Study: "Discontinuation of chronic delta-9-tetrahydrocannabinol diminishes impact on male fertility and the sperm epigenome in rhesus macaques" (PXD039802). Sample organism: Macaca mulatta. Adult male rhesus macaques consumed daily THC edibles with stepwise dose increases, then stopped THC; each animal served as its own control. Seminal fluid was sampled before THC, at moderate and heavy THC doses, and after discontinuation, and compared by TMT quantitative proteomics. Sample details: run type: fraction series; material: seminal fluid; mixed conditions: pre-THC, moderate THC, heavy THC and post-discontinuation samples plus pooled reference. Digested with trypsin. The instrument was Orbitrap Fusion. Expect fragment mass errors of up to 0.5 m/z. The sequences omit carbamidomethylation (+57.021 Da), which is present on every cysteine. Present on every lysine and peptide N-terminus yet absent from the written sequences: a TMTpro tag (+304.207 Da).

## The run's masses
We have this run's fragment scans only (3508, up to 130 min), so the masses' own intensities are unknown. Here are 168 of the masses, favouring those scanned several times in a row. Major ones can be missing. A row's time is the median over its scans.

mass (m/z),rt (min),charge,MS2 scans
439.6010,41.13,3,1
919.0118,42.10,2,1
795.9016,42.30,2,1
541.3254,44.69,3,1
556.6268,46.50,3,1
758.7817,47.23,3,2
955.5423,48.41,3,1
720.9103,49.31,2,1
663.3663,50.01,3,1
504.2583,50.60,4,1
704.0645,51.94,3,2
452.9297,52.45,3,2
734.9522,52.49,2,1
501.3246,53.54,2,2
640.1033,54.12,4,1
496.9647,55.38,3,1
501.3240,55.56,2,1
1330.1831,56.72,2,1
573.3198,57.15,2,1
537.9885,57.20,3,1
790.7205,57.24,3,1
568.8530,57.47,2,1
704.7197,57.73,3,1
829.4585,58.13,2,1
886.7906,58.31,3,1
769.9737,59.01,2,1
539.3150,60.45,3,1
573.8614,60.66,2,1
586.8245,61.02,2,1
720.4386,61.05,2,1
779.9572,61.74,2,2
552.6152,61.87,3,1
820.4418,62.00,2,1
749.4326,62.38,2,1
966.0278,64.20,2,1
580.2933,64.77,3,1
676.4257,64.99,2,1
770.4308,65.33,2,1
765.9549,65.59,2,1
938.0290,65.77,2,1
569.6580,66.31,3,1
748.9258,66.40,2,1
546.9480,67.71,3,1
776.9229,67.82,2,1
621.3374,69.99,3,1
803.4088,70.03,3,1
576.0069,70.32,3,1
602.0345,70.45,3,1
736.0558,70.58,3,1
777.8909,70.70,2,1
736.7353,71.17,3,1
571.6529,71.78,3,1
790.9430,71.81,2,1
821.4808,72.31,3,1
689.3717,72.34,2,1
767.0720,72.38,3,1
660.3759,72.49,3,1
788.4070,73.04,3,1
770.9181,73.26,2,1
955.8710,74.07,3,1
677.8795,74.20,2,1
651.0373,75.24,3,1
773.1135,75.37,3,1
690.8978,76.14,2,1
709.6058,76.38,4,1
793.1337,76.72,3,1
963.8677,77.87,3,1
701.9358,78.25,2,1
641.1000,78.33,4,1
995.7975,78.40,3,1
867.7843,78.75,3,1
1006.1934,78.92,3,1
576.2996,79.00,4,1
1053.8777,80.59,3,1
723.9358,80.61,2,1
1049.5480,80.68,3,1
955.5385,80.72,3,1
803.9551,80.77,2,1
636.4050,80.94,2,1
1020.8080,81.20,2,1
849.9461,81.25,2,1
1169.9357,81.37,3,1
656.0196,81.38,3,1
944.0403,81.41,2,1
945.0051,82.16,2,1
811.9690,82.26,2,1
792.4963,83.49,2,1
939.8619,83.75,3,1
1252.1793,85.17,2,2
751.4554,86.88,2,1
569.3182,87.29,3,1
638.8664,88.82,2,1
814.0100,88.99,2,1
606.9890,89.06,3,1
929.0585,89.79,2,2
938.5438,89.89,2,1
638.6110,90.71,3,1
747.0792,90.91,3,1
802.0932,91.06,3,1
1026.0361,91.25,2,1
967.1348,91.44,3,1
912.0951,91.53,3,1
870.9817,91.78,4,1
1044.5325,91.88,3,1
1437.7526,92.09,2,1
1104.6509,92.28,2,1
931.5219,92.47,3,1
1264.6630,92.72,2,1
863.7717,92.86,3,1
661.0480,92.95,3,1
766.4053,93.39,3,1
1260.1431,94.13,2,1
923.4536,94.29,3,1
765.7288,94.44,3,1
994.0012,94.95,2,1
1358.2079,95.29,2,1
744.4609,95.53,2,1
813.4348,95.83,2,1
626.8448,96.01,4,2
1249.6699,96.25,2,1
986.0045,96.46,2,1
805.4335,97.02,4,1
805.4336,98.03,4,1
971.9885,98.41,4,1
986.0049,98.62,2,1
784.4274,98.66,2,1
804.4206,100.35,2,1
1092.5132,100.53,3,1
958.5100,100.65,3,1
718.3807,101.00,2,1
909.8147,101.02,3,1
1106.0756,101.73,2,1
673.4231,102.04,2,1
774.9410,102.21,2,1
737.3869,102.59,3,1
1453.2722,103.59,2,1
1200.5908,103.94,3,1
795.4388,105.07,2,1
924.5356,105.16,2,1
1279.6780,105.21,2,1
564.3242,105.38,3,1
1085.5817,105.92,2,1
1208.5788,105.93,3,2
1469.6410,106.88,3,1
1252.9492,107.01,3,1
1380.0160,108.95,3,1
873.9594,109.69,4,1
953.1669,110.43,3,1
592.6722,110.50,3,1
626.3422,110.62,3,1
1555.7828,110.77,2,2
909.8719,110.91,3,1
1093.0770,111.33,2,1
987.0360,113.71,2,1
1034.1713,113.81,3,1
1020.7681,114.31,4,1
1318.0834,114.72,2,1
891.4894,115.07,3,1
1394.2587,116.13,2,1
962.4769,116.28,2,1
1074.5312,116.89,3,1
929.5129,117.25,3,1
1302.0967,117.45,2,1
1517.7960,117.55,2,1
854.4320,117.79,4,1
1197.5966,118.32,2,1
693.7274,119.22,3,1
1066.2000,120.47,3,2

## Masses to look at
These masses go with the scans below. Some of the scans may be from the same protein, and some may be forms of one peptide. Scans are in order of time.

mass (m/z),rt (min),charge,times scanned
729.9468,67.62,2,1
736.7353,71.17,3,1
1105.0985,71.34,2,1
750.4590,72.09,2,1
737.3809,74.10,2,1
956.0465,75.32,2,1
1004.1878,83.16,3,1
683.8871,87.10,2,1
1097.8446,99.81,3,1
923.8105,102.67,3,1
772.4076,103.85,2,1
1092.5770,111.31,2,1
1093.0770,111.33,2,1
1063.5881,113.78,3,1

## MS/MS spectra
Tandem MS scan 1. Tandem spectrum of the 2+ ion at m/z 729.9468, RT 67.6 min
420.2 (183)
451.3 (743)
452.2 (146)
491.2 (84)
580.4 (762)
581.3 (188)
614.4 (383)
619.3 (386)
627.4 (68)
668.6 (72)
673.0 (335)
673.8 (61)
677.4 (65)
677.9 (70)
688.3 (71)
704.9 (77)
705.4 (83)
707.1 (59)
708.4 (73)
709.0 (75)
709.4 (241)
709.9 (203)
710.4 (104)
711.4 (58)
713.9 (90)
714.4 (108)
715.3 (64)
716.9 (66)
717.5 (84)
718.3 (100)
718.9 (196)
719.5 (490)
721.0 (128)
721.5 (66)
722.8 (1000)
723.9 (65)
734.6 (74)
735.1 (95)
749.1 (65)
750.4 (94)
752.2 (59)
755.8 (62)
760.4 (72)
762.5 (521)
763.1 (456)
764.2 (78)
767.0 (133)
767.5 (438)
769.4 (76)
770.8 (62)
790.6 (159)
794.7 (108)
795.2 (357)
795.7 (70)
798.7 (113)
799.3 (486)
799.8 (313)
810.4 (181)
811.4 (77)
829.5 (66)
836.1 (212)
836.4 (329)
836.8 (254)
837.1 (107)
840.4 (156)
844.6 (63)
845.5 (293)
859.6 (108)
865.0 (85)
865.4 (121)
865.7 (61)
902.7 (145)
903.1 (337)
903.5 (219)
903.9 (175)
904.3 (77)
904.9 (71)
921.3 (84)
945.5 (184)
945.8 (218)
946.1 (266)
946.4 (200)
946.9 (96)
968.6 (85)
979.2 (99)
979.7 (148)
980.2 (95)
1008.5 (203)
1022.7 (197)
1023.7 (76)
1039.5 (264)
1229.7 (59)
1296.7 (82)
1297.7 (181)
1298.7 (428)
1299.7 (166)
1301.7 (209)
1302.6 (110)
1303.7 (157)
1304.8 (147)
Peptide call: DAQILYK
Confidence: 0.90
Assigned peaks: 420.2 is b1, 451.3 is y1, 452.2 is y1 iso1, 491.2 is b2, 614.4 is y2, 619.3 is b3, 709.4 is y3-H2O, 714.4 is b4-H2O, 721.0 is p-H2O++, 840.4 is y4, 845.5 is b5, 968.6 is y5, 1008.5 is b6, 1039.5 is y6

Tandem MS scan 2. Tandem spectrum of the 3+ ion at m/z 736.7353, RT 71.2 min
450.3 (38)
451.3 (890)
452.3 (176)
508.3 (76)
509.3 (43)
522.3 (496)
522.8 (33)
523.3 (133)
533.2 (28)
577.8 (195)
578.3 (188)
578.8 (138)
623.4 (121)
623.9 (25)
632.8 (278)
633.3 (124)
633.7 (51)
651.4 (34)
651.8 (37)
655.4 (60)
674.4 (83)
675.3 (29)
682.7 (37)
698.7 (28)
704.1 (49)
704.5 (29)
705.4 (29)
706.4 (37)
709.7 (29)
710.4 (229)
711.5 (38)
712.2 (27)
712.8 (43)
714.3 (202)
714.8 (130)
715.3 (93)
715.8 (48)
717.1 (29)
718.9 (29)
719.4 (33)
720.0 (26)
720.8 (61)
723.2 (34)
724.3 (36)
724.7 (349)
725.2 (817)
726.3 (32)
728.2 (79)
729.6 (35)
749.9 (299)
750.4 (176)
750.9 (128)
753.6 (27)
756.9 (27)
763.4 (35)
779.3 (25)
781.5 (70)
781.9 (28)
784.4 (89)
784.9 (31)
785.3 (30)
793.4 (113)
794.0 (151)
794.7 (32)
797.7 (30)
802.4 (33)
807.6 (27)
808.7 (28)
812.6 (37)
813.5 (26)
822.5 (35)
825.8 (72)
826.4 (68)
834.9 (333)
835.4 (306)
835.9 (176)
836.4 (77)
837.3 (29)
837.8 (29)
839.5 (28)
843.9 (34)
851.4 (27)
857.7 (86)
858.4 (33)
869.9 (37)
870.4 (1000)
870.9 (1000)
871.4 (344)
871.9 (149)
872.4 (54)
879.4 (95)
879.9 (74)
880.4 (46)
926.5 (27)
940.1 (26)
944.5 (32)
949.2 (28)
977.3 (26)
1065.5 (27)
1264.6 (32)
Peptide call: M[Oxidation]VGDLTGAQAYASTAK
Confidence: 0.99
Assigned peaks: 451.3 is y1, 522.3 is y2, 623.4 is y3, 632.8 is b10++, 710.4 is y4, 711.5 is y4 iso1, 714.3 is b11++, 749.9 is b12++, 781.5 is y5, 784.4 is b13-H2O++, 793.4 is b13++, 834.9 is b14-H2O++, 879.4 is b15++ or y15++, 944.5 is y6, 1065.5 is b8, 1264.6 is b10

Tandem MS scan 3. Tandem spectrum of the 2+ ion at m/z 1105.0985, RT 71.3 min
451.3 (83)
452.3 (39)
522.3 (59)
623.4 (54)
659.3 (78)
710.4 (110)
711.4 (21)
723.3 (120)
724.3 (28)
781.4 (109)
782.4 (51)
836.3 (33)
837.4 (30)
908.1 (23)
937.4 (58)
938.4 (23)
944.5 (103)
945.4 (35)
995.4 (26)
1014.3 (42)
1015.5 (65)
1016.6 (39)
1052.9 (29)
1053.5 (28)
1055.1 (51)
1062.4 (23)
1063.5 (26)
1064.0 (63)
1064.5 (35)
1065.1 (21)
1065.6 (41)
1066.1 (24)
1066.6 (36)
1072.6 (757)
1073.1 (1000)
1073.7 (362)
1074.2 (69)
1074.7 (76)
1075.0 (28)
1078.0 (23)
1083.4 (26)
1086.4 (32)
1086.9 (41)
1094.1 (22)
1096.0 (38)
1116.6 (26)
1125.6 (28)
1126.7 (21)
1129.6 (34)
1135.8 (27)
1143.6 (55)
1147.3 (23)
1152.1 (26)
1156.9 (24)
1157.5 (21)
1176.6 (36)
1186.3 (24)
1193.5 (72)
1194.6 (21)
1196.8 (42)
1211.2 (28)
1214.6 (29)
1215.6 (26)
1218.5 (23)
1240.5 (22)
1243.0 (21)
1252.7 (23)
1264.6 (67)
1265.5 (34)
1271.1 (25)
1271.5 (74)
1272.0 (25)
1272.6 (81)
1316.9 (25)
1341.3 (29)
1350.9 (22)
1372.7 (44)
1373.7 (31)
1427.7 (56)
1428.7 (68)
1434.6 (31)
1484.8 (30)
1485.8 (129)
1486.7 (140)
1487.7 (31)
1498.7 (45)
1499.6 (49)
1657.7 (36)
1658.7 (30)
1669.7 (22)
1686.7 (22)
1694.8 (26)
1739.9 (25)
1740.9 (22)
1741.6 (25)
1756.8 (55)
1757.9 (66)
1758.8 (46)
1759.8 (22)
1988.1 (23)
Peptide call: M[Oxidation]VGDLTGAQAYASTAK selected as M+1
Confidence: 0.99
Assigned peaks: 451.3 is y1, 522.3 is y2, 623.4 is y3, 710.4 is y4, 711.4 is y4 iso1, 723.3 is b4, 724.3 is b4 iso1, 781.4 is y5, 782.4 is y5 iso1, 836.3 is b5, 937.4 is b6, 938.4 is b6 iso1, 944.5 is y6, 945.4 is y6 iso1, 1015.5 is y7, 1016.6 is y7 iso1, 1065.6 is b8, 1125.6 is y8-H2O, 1126.7 is y8-H2O iso1, 1143.6 is y8, 1176.6 is b9-NH3, 1193.5 is b9, 1194.6 is b9 iso1, 1214.6 is y9, 1215.6 is y9 iso1, 1264.6 is b10, 1265.5 is b10 iso1, 1271.5 is y10, 1372.7 is y11, 1373.7 is y11 iso1, 1427.7 is b11, 1485.8 is y12, 1486.7 is y12 iso1, 1498.7 is b12, 1499.6 is b12 iso1, 1657.7 is y14, 1669.7 is b14-NH3, 1686.7 is b14, 1756.8 is y15, 1757.9 is b15, 1758.8 is b15 iso1

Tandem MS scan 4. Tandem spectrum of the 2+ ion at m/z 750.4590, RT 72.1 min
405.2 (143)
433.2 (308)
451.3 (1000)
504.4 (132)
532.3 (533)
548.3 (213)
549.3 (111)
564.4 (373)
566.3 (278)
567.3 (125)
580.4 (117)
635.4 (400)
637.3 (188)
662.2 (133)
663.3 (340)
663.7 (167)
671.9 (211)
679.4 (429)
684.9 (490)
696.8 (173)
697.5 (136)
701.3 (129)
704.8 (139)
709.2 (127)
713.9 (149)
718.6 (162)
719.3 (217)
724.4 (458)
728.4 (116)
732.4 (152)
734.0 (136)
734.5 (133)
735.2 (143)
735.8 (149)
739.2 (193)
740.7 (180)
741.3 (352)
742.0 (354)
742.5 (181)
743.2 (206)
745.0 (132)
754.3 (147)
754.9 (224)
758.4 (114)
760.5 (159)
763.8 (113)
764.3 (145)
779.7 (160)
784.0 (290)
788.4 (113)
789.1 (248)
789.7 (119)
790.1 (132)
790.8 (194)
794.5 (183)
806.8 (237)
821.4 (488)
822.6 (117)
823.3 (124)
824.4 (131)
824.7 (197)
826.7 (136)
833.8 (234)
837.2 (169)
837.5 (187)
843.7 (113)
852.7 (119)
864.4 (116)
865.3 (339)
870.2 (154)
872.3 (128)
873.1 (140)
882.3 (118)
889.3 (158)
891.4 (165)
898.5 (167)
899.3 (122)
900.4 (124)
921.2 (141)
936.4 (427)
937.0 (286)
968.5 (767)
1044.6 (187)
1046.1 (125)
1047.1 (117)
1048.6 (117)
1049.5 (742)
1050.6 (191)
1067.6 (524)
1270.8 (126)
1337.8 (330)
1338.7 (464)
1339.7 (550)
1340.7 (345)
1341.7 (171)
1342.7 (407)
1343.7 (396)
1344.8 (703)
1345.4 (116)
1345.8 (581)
Peptide call: QVFGEAIK
Confidence: 0.99
Assigned peaks: 405.2 is a1, 433.2 is b1, 451.3 is y1, 504.4 is a2, 532.3 is b2, 564.4 is y2, 635.4 is y3, 679.4 is b3, 719.3 is b4-NH3, 741.3 is p-H2O++, 764.3 is y4, 821.4 is y5, 822.6 is y5 iso1, 865.3 is b5, 936.4 is b6, 968.5 is y6, 1049.5 is b7, 1067.6 is y7

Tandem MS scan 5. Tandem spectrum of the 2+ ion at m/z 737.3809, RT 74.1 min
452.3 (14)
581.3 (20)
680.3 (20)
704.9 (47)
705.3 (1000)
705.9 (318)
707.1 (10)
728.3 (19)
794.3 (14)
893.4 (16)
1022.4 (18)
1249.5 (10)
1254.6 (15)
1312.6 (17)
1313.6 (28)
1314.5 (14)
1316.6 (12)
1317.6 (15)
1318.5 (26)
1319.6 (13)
Peptide call: FEVWNAM[Oxidation]TR
Confidence: 0.90
Assigned peaks: 452.3 is b1, 581.3 is b2, 680.3 is b3

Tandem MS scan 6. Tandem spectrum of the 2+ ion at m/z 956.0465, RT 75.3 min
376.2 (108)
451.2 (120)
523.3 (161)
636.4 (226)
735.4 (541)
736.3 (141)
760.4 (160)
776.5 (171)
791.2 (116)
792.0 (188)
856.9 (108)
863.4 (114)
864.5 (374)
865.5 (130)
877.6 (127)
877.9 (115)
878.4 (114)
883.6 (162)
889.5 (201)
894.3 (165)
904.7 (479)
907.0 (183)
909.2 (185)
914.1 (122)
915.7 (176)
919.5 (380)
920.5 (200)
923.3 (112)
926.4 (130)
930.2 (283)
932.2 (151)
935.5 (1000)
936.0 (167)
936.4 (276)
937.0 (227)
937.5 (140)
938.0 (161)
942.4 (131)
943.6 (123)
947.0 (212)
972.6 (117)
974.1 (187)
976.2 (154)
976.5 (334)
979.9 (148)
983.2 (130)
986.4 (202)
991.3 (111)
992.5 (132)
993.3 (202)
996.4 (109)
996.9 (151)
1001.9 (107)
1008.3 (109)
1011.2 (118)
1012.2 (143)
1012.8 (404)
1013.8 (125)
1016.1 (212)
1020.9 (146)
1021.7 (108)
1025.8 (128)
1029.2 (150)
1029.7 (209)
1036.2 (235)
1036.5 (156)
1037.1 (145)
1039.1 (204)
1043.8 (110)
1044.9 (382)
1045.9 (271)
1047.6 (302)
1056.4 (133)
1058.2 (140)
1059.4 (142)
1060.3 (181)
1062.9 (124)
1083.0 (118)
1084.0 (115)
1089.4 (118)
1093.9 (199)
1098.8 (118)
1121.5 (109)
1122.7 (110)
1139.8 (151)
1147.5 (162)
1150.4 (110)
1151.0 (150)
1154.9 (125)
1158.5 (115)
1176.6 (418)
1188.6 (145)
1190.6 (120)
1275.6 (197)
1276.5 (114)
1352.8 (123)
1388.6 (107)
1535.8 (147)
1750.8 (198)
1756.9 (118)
Peptide call: AFLVEAGPQENK
Confidence: 0.99
Assigned peaks: 376.2 is b1, 451.2 is y1, 523.3 is b2, 636.4 is b3, 735.4 is b4, 736.3 is b4 iso1, 864.5 is b5, 865.5 is b5 iso1, 919.5 is y5, 920.5 is y5 iso1, 935.5 is b6, 947.0 is p-H2O++, 976.5 is y6, 992.5 is b7, 1047.6 is y7, 1158.5 is y8-H2O, 1176.6 is y8, 1275.6 is y9, 1276.5 is y9 iso1, 1535.8 is y11

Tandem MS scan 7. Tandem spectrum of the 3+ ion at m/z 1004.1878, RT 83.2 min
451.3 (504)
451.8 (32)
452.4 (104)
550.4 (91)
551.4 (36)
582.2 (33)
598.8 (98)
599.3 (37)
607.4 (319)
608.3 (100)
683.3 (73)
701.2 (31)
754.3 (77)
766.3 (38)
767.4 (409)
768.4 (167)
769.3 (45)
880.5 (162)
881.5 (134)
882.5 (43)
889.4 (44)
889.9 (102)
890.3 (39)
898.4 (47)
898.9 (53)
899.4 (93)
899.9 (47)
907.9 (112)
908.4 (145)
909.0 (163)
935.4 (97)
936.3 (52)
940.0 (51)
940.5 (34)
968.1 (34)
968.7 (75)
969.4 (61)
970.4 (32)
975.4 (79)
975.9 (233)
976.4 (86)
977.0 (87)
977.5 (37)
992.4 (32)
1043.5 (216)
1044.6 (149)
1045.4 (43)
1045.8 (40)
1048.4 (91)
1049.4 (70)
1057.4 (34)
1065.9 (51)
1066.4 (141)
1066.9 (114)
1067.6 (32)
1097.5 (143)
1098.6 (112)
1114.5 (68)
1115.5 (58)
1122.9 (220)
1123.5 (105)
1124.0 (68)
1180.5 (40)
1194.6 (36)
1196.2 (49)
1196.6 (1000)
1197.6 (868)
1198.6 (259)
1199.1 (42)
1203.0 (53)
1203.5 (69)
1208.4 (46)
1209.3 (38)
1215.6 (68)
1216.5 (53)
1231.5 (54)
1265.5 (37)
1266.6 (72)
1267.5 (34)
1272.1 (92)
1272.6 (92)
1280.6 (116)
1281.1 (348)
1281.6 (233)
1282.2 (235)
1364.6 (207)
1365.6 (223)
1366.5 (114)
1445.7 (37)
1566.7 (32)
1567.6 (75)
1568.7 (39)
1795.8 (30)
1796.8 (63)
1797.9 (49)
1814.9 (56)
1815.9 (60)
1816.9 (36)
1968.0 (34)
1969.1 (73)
Peptide call: TYNTNAQVPDSAGTATAYLCGVK
Confidence: 0.99
Assigned peaks: 451.3 is y1, 550.4 is y2, 598.8 is b8++, 607.4 is y3, 608.3 is y3 iso1, 683.3 is b3, 767.4 is y4, 768.4 is y4 iso1, 880.5 is y5, 889.4 is b15-H2O++, 908.4 is y15++, 940.0 is b16-H2O++, 969.4 is b6, 970.4 is b6 iso1, 975.9 is b17-H2O++ or b17-NH3++, 1043.5 is y6, 1044.6 is y6 iso1, 1066.4 is b18++, 1097.5 is b7, 1098.6 is b7 iso1, 1122.9 is b19++, 1196.6 is b8, 1197.6 is b8 iso1, 1215.6 is y8, 1216.5 is y8 iso1, 1272.1 is b22-H2O++ or b22-NH3++, 1281.1 is b22++, 1566.7 is b12, 1795.8 is b15, 1814.9 is y15, 1815.9 is y15 iso1, 1968.0 is b17

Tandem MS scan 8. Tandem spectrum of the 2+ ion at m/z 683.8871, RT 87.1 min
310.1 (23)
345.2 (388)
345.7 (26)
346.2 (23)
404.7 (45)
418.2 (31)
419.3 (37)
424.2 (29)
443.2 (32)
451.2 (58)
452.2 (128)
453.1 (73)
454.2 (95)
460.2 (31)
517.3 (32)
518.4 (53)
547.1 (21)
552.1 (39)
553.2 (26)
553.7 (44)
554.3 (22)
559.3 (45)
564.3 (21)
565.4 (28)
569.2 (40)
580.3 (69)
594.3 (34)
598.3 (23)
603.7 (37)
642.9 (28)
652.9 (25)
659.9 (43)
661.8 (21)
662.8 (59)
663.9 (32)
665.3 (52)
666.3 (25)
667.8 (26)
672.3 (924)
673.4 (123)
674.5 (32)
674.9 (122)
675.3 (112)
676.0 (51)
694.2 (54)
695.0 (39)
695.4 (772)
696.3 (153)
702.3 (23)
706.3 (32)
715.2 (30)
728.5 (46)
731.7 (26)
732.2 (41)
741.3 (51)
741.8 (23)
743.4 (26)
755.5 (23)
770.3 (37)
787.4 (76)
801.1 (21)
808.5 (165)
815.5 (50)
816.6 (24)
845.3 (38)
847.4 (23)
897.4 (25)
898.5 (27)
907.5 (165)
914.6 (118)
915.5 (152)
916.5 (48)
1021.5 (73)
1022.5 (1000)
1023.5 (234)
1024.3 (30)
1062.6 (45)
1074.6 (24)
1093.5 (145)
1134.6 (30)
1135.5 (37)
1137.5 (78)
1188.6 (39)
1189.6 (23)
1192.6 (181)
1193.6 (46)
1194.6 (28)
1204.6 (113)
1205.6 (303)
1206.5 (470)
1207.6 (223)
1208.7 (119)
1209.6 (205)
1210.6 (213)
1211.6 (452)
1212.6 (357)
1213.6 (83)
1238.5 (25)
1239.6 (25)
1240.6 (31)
Peptide call: FQDLVDAVR
Confidence: 0.99
Assigned peaks: 345.2 is y3, 424.2 is a1, 443.2 is y4-NH3, 452.2 is b1, 460.2 is y4, 559.3 is y5, 580.3 is b2, 672.3 is y6, 673.4 is y6 iso1, 674.9 is p-H2O++, 695.4 is b3, 696.3 is b3 iso1, 770.3 is y7-NH3, 787.4 is y7, 808.5 is b4, 897.4 is y8-H2O, 898.5 is y8-NH3, 907.5 is b5, 915.5 is y8, 916.5 is y8 iso1, 1022.5 is b6, 1023.5 is b6 iso1, 1093.5 is b7, 1192.6 is b8, 1193.6 is b8 iso1

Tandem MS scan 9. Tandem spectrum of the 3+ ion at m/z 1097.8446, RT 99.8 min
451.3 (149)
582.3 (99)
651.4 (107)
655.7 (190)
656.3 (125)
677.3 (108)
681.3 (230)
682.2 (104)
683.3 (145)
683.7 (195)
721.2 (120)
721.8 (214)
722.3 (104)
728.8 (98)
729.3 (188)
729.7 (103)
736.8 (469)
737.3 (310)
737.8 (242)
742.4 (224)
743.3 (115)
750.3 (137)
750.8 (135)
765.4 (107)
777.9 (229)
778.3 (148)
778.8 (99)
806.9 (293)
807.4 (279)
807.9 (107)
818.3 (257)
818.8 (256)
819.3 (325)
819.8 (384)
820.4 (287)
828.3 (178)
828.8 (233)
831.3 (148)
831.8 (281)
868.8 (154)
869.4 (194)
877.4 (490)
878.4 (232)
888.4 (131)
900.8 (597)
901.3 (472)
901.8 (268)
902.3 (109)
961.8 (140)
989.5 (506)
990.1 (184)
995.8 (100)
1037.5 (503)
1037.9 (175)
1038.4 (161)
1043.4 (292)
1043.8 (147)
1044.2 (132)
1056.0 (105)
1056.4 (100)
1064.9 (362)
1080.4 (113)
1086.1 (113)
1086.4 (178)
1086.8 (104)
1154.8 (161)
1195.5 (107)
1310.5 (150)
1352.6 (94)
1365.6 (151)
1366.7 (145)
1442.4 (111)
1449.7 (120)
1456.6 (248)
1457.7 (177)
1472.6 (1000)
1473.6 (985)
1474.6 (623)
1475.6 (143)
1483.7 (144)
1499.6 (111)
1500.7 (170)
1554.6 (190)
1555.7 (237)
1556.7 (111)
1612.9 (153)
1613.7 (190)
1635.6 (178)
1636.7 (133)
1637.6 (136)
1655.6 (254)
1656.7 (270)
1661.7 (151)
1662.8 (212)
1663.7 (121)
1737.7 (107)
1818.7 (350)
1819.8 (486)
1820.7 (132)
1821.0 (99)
Peptide call: not identified

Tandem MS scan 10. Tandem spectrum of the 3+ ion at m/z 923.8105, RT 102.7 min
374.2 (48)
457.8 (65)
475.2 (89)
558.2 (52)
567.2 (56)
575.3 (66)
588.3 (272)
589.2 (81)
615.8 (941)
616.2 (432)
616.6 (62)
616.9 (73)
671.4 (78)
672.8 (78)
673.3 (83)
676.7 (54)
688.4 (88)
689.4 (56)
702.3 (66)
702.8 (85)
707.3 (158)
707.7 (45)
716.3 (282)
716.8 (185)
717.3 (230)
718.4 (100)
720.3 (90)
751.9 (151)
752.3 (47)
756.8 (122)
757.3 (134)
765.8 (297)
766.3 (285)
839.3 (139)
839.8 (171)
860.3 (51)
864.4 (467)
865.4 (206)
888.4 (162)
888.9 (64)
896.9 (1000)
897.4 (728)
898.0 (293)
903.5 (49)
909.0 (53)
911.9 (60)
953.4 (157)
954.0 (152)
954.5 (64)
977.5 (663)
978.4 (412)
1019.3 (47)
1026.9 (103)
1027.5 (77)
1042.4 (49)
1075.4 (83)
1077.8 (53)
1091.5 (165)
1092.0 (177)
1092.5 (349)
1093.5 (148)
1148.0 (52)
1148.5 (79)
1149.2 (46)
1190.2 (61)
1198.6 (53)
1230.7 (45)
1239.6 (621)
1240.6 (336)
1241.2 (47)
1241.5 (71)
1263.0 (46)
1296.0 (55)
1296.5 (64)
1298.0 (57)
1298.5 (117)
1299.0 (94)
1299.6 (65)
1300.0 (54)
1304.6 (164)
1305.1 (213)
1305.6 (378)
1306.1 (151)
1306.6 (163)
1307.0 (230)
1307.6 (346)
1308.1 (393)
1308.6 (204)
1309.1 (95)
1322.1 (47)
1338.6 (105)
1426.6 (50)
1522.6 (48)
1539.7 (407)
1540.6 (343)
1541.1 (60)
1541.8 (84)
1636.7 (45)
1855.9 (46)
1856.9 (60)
Peptide call: NRIPESGGDNSVFDIFELTGAAR
Confidence: 0.99
Assigned peaks: 374.2 is y4, 457.8 is b5++, 475.2 is y5, 575.3 is b2, 588.3 is y6, 589.2 is y6 iso1, 615.8 is b9++, 671.4 is b3-NH3, 673.3 is b10++, 688.4 is b3, 707.3 is b11-H2O++, 716.3 is b11++, 717.3 is y7, 718.4 is y7 iso1, 756.8 is b12-H2O++, 765.8 is b12++, 839.8 is b13++, 864.4 is y8, 865.4 is y8 iso1, 888.4 is b14-NH3++ or b14-H2O++, 896.9 is b14++, 953.4 is b15++, 977.5 is y9, 978.4 is y9 iso1, 1026.9 is b16++, 1091.5 is b17++, 1092.5 is y10, 1093.5 is y10 iso1, 1148.5 is b18++, 1198.6 is b19++, 1230.7 is b9, 1239.6 is y11, 1240.6 is y11 iso1, 1298.5 is b22++, 1338.6 is y12, 1539.7 is y14, 1540.6 is y14 iso1, 1855.9 is y18, 1856.9 is y18 iso1

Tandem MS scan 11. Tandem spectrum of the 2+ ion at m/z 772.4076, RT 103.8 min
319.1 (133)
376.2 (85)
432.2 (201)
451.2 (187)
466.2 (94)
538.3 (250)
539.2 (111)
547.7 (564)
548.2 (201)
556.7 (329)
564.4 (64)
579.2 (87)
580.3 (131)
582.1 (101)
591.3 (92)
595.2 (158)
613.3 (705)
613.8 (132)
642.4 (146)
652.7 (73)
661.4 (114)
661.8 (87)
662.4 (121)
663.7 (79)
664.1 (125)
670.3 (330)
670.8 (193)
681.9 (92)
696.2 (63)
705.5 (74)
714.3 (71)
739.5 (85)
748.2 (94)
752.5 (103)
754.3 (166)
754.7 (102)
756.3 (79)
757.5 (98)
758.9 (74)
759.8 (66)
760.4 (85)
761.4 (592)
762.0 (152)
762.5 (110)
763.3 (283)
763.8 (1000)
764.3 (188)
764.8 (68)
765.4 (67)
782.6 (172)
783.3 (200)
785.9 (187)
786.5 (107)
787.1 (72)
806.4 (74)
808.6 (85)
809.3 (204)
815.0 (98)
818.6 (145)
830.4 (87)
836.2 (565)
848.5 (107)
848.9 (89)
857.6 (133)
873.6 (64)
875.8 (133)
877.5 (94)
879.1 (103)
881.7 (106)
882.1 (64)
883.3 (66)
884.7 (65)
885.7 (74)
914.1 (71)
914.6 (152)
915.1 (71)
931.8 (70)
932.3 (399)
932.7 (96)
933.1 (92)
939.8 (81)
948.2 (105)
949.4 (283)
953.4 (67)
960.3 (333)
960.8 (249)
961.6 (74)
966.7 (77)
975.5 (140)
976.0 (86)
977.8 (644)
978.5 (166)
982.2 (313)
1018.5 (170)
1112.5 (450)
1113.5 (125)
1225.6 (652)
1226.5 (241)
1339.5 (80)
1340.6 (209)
Peptide call: ASQGISTYLNW
Confidence: 0.99
Assigned peaks: 319.1 is y2, 376.2 is b1, 432.2 is y3, 591.3 is b3, 595.2 is y4, 696.2 is y5, 761.4 is b5, 763.3 is p-H2O++, 783.3 is y6, 830.4 is b6-H2O, 848.5 is b6, 949.4 is b7, 953.4 is y8, 1112.5 is b8, 1113.5 is b8 iso1, 1225.6 is b9, 1226.5 is b9 iso1

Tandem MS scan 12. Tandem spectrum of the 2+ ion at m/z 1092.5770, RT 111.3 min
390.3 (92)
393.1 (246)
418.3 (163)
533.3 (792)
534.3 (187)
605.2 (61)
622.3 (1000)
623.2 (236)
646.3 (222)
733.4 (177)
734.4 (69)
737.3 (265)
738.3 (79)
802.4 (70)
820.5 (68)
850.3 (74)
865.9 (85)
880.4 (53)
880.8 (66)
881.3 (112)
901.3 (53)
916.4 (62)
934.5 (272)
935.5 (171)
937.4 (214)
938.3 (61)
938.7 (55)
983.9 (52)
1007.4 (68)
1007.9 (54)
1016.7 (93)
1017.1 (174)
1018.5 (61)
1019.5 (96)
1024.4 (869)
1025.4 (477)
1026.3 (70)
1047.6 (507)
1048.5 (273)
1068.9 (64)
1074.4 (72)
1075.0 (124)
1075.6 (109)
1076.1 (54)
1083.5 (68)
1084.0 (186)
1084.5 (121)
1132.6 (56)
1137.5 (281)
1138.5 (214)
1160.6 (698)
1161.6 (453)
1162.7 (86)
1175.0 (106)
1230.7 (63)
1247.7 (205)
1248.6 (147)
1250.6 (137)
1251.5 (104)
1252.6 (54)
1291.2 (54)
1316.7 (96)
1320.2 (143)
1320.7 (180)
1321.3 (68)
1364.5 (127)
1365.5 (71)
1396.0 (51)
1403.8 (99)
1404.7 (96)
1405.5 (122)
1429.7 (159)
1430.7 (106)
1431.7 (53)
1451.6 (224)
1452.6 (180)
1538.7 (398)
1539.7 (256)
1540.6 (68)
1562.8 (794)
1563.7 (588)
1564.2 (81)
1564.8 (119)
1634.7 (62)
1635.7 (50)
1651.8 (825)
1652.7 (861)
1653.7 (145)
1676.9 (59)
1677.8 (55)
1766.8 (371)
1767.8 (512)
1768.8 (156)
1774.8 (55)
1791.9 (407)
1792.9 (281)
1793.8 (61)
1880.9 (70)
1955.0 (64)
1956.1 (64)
Peptide call: IDLSSNLISSIDNDAFR
Confidence: 0.99
Assigned peaks: 390.3 is a1, 393.1 is y3, 418.3 is b1, 533.3 is b2, 534.3 is b2 iso1, 605.2 is y5-NH3, 622.3 is y5, 623.2 is y5 iso1, 646.3 is b3, 733.4 is b4, 734.4 is b4 iso1, 737.3 is y6, 738.3 is y6 iso1, 802.4 is b5-H2O, 820.5 is b5, 850.3 is y7, 916.4 is b6-H2O, 934.5 is b6, 935.5 is b6 iso1, 937.4 is y8, 938.3 is y8 iso1, 1007.4 is y9-NH3, 1019.5 is a7, 1024.4 is y9, 1025.4 is y9 iso1, 1047.6 is b7, 1048.5 is b7 iso1, 1083.5 is p-H2O++, 1084.5 is p-NH3++, 1132.6 is a8, 1137.5 is y10, 1138.5 is y10 iso1, 1160.6 is b8, 1161.6 is b8 iso1, 1230.7 is b9-NH3, 1247.7 is b9, 1248.6 is b9 iso1, 1250.6 is y11, 1251.5 is y11 iso1, 1316.7 is b10-H2O, 1364.5 is y12, 1365.5 is y12 iso1, 1429.7 is b11-H2O, 1430.7 is b11-H2O iso1, 1451.6 is y13, 1452.6 is y13 iso1, 1538.7 is y14, 1539.7 is y14 iso1, 1562.8 is b12, 1563.7 is b12 iso1, 1634.7 is y15-NH3, 1635.7 is y15-NH3 iso1, 1651.8 is y15, 1652.7 is y15 iso1, 1676.9 is b13, 1677.8 is b13 iso1, 1766.8 is y16, 1774.8 is b14-NH3, 1791.9 is b14, 1792.9 is b14 iso1

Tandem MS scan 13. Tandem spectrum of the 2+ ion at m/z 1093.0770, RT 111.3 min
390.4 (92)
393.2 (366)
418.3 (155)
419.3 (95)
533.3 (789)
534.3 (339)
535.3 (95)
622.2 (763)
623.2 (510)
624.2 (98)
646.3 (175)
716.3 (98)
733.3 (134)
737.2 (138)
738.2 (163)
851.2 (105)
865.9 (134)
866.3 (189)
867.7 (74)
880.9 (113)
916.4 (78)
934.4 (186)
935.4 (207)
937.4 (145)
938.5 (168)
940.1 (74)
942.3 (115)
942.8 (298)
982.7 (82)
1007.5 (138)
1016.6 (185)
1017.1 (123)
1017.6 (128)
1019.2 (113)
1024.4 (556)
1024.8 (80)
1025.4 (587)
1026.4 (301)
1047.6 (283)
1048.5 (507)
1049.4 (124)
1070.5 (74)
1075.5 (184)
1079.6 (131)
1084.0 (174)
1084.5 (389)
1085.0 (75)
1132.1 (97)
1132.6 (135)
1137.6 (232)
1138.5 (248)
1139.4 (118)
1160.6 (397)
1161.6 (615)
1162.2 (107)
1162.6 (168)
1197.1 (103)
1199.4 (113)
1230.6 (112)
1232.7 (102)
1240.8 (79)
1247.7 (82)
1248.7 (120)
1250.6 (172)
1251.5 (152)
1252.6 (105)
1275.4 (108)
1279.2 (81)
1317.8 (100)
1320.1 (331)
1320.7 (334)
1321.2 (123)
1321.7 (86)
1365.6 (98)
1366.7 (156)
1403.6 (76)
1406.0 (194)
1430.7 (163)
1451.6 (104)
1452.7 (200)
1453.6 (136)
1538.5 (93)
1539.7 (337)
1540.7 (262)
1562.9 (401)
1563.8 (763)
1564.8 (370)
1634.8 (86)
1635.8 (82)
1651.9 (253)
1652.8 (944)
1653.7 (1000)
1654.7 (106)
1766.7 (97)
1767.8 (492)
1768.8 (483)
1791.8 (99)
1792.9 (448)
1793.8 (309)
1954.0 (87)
Relative to scan 12, the neutral mass is about 1.00 Da heavier. Shared peaks include that scan's b4, y3, y5, y6, y8, y9, y10 and y11.
Peptide call: IDLSSN[Deamidated]LISSIDNDAFR
Confidence: 0.50
Could also be: IDLSSNLISSIDN[Deamidated]DAFR - 0.30
Localization is not certain.
Assigned peaks under the best match: 393.2 is y3, 418.3 is b1, 533.3 is b2, 534.3 is b2 iso1, 622.2 is y5, 646.3 is b3, 733.3 is b4, 737.2 is y6, 935.4 is b6, 937.4 is y8, 1024.4 is y9, 1048.5 is b7, 1049.4 is b7 iso1, 1084.0 is p-H2O++, 1137.6 is y10, 1161.6 is b8, 1230.6 is b9-H2O, 1248.7 is b9, 1250.6 is y11, 1251.5 is y11 iso1, 1365.6 is y12, 1430.7 is b11-H2O, 1452.7 is y13, 1453.6 is y13 iso1, 1539.7 is y14, 1540.7 is y14 iso1, 1563.8 is b12, 1564.8 is b12 iso1, 1634.8 is y15-H2O, 1635.8 is y15-H2O iso1, 1652.8 is y15, 1653.7 is y15 iso1, 1767.8 is y16, 1768.8 is y16 iso1, 1792.9 is b14, 1793.8 is b14 iso1

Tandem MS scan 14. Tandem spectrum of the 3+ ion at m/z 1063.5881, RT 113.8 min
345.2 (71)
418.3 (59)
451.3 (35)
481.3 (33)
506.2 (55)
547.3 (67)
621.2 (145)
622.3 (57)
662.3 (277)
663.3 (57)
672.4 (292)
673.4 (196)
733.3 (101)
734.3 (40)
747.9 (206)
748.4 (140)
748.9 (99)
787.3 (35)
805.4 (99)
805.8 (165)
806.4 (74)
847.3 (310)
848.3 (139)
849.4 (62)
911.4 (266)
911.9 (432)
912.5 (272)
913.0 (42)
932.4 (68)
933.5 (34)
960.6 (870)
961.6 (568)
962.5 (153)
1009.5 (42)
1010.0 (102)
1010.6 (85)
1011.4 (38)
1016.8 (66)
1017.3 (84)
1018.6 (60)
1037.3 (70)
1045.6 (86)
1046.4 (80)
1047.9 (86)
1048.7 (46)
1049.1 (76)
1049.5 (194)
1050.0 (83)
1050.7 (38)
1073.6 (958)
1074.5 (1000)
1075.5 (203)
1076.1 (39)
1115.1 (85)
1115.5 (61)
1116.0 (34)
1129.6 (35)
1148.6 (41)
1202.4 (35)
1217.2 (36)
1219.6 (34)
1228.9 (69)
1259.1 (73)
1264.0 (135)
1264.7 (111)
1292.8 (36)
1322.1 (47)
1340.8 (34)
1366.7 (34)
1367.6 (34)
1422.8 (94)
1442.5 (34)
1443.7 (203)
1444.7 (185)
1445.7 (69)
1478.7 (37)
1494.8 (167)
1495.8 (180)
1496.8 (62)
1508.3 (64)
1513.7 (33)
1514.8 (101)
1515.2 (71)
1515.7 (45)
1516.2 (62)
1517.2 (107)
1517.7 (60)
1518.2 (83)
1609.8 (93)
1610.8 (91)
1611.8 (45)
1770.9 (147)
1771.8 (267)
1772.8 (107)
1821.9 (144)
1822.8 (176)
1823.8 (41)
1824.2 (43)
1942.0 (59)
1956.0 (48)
Compared with scan 8, this peptide measures about 1821.98 Da heavier. Shared peaks include that scan's y3, y6 and y7.
Peptide call: IEDANLIPPVPDDKFQ[Deamidated]DLVDAVR
Confidence: 0.80
Assigned peaks: 345.2 is y3, 418.3 is b1, 547.3 is b2, 662.3 is b3, 663.3 is b3 iso1, 672.4 is y6, 733.3 is b4, 734.3 is b4 iso1, 748.4 is y10++, 787.3 is y7, 805.8 is y11++, 847.3 is b5 or b13++, 911.9 is y13++, 932.4 is a6, 960.6 is b6, 1010.0 is y15++, 1045.6 is a7 or y9-H2O, 1049.5 is y16-H2O++, 1073.6 is b7, 1115.1 is y17++, 1259.1 is b17++, 1264.0 is y20++, 1366.7 is b10, 1367.6 is b10 iso1, 1422.8 is b20++, 1478.7 is y10-NH3, 1495.8 is y10, 1496.8 is y10 iso1, 1822.8 is y13, 1823.8 is y13 iso1

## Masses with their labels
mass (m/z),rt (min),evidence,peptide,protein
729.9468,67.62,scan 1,DAQILYK,ANXA3
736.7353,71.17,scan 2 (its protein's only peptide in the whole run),M[Oxidation]VGDLTGAQAYASTAK,Interferon-induced transmembrane protein 3 (G7NIP1) (rests on one peptide)
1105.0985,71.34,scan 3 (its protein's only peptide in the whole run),M[Oxidation]VGDLTGAQAYASTAK selected as M+1,Interferon-induced transmembrane protein 3 (G7NIP1) (rests on one peptide)
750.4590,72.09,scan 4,QVFGEAIK,IFITM10
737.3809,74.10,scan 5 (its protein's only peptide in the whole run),FEVWNAM[Oxidation]TR,Epididymal-specific lipocalin-12 (G7NEV7) (rests on one peptide)
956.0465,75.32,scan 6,AFLVEAGPQENK,CA4
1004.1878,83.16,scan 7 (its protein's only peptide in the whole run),TYNTNAQVPDSAGTATAYLCGVK,ALPL (rests on one peptide)
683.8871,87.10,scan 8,FQDLVDAVR,THBS1
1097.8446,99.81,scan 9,no label,-
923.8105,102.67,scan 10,NRIPESGGDNSVFDIFELTGAAR,THBS1
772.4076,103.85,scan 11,ASQGISTYLNW,a variant or close relative of IGKV1-36
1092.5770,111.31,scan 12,IDLSSNLISSIDNDAFR,Opticin (G7MEW1)
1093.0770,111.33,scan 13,IDLSSN[Deamidated]LISSIDNDAFR (uncertain),"Opticin (G7MEW1), if the peptide is right"
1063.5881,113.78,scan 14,IEDANLIPPVPDDKFQ[Deamidated]DLVDAVR (uncertain),"THBS1, if the peptide is right"

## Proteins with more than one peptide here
- Scans 8 and 10: 2 peptides of Thrombospondin-1 (THBS1, F6WIY2). These scans cover residues 19-41 and 75-83 of its 1170 residues. Scan 14 may belong here too.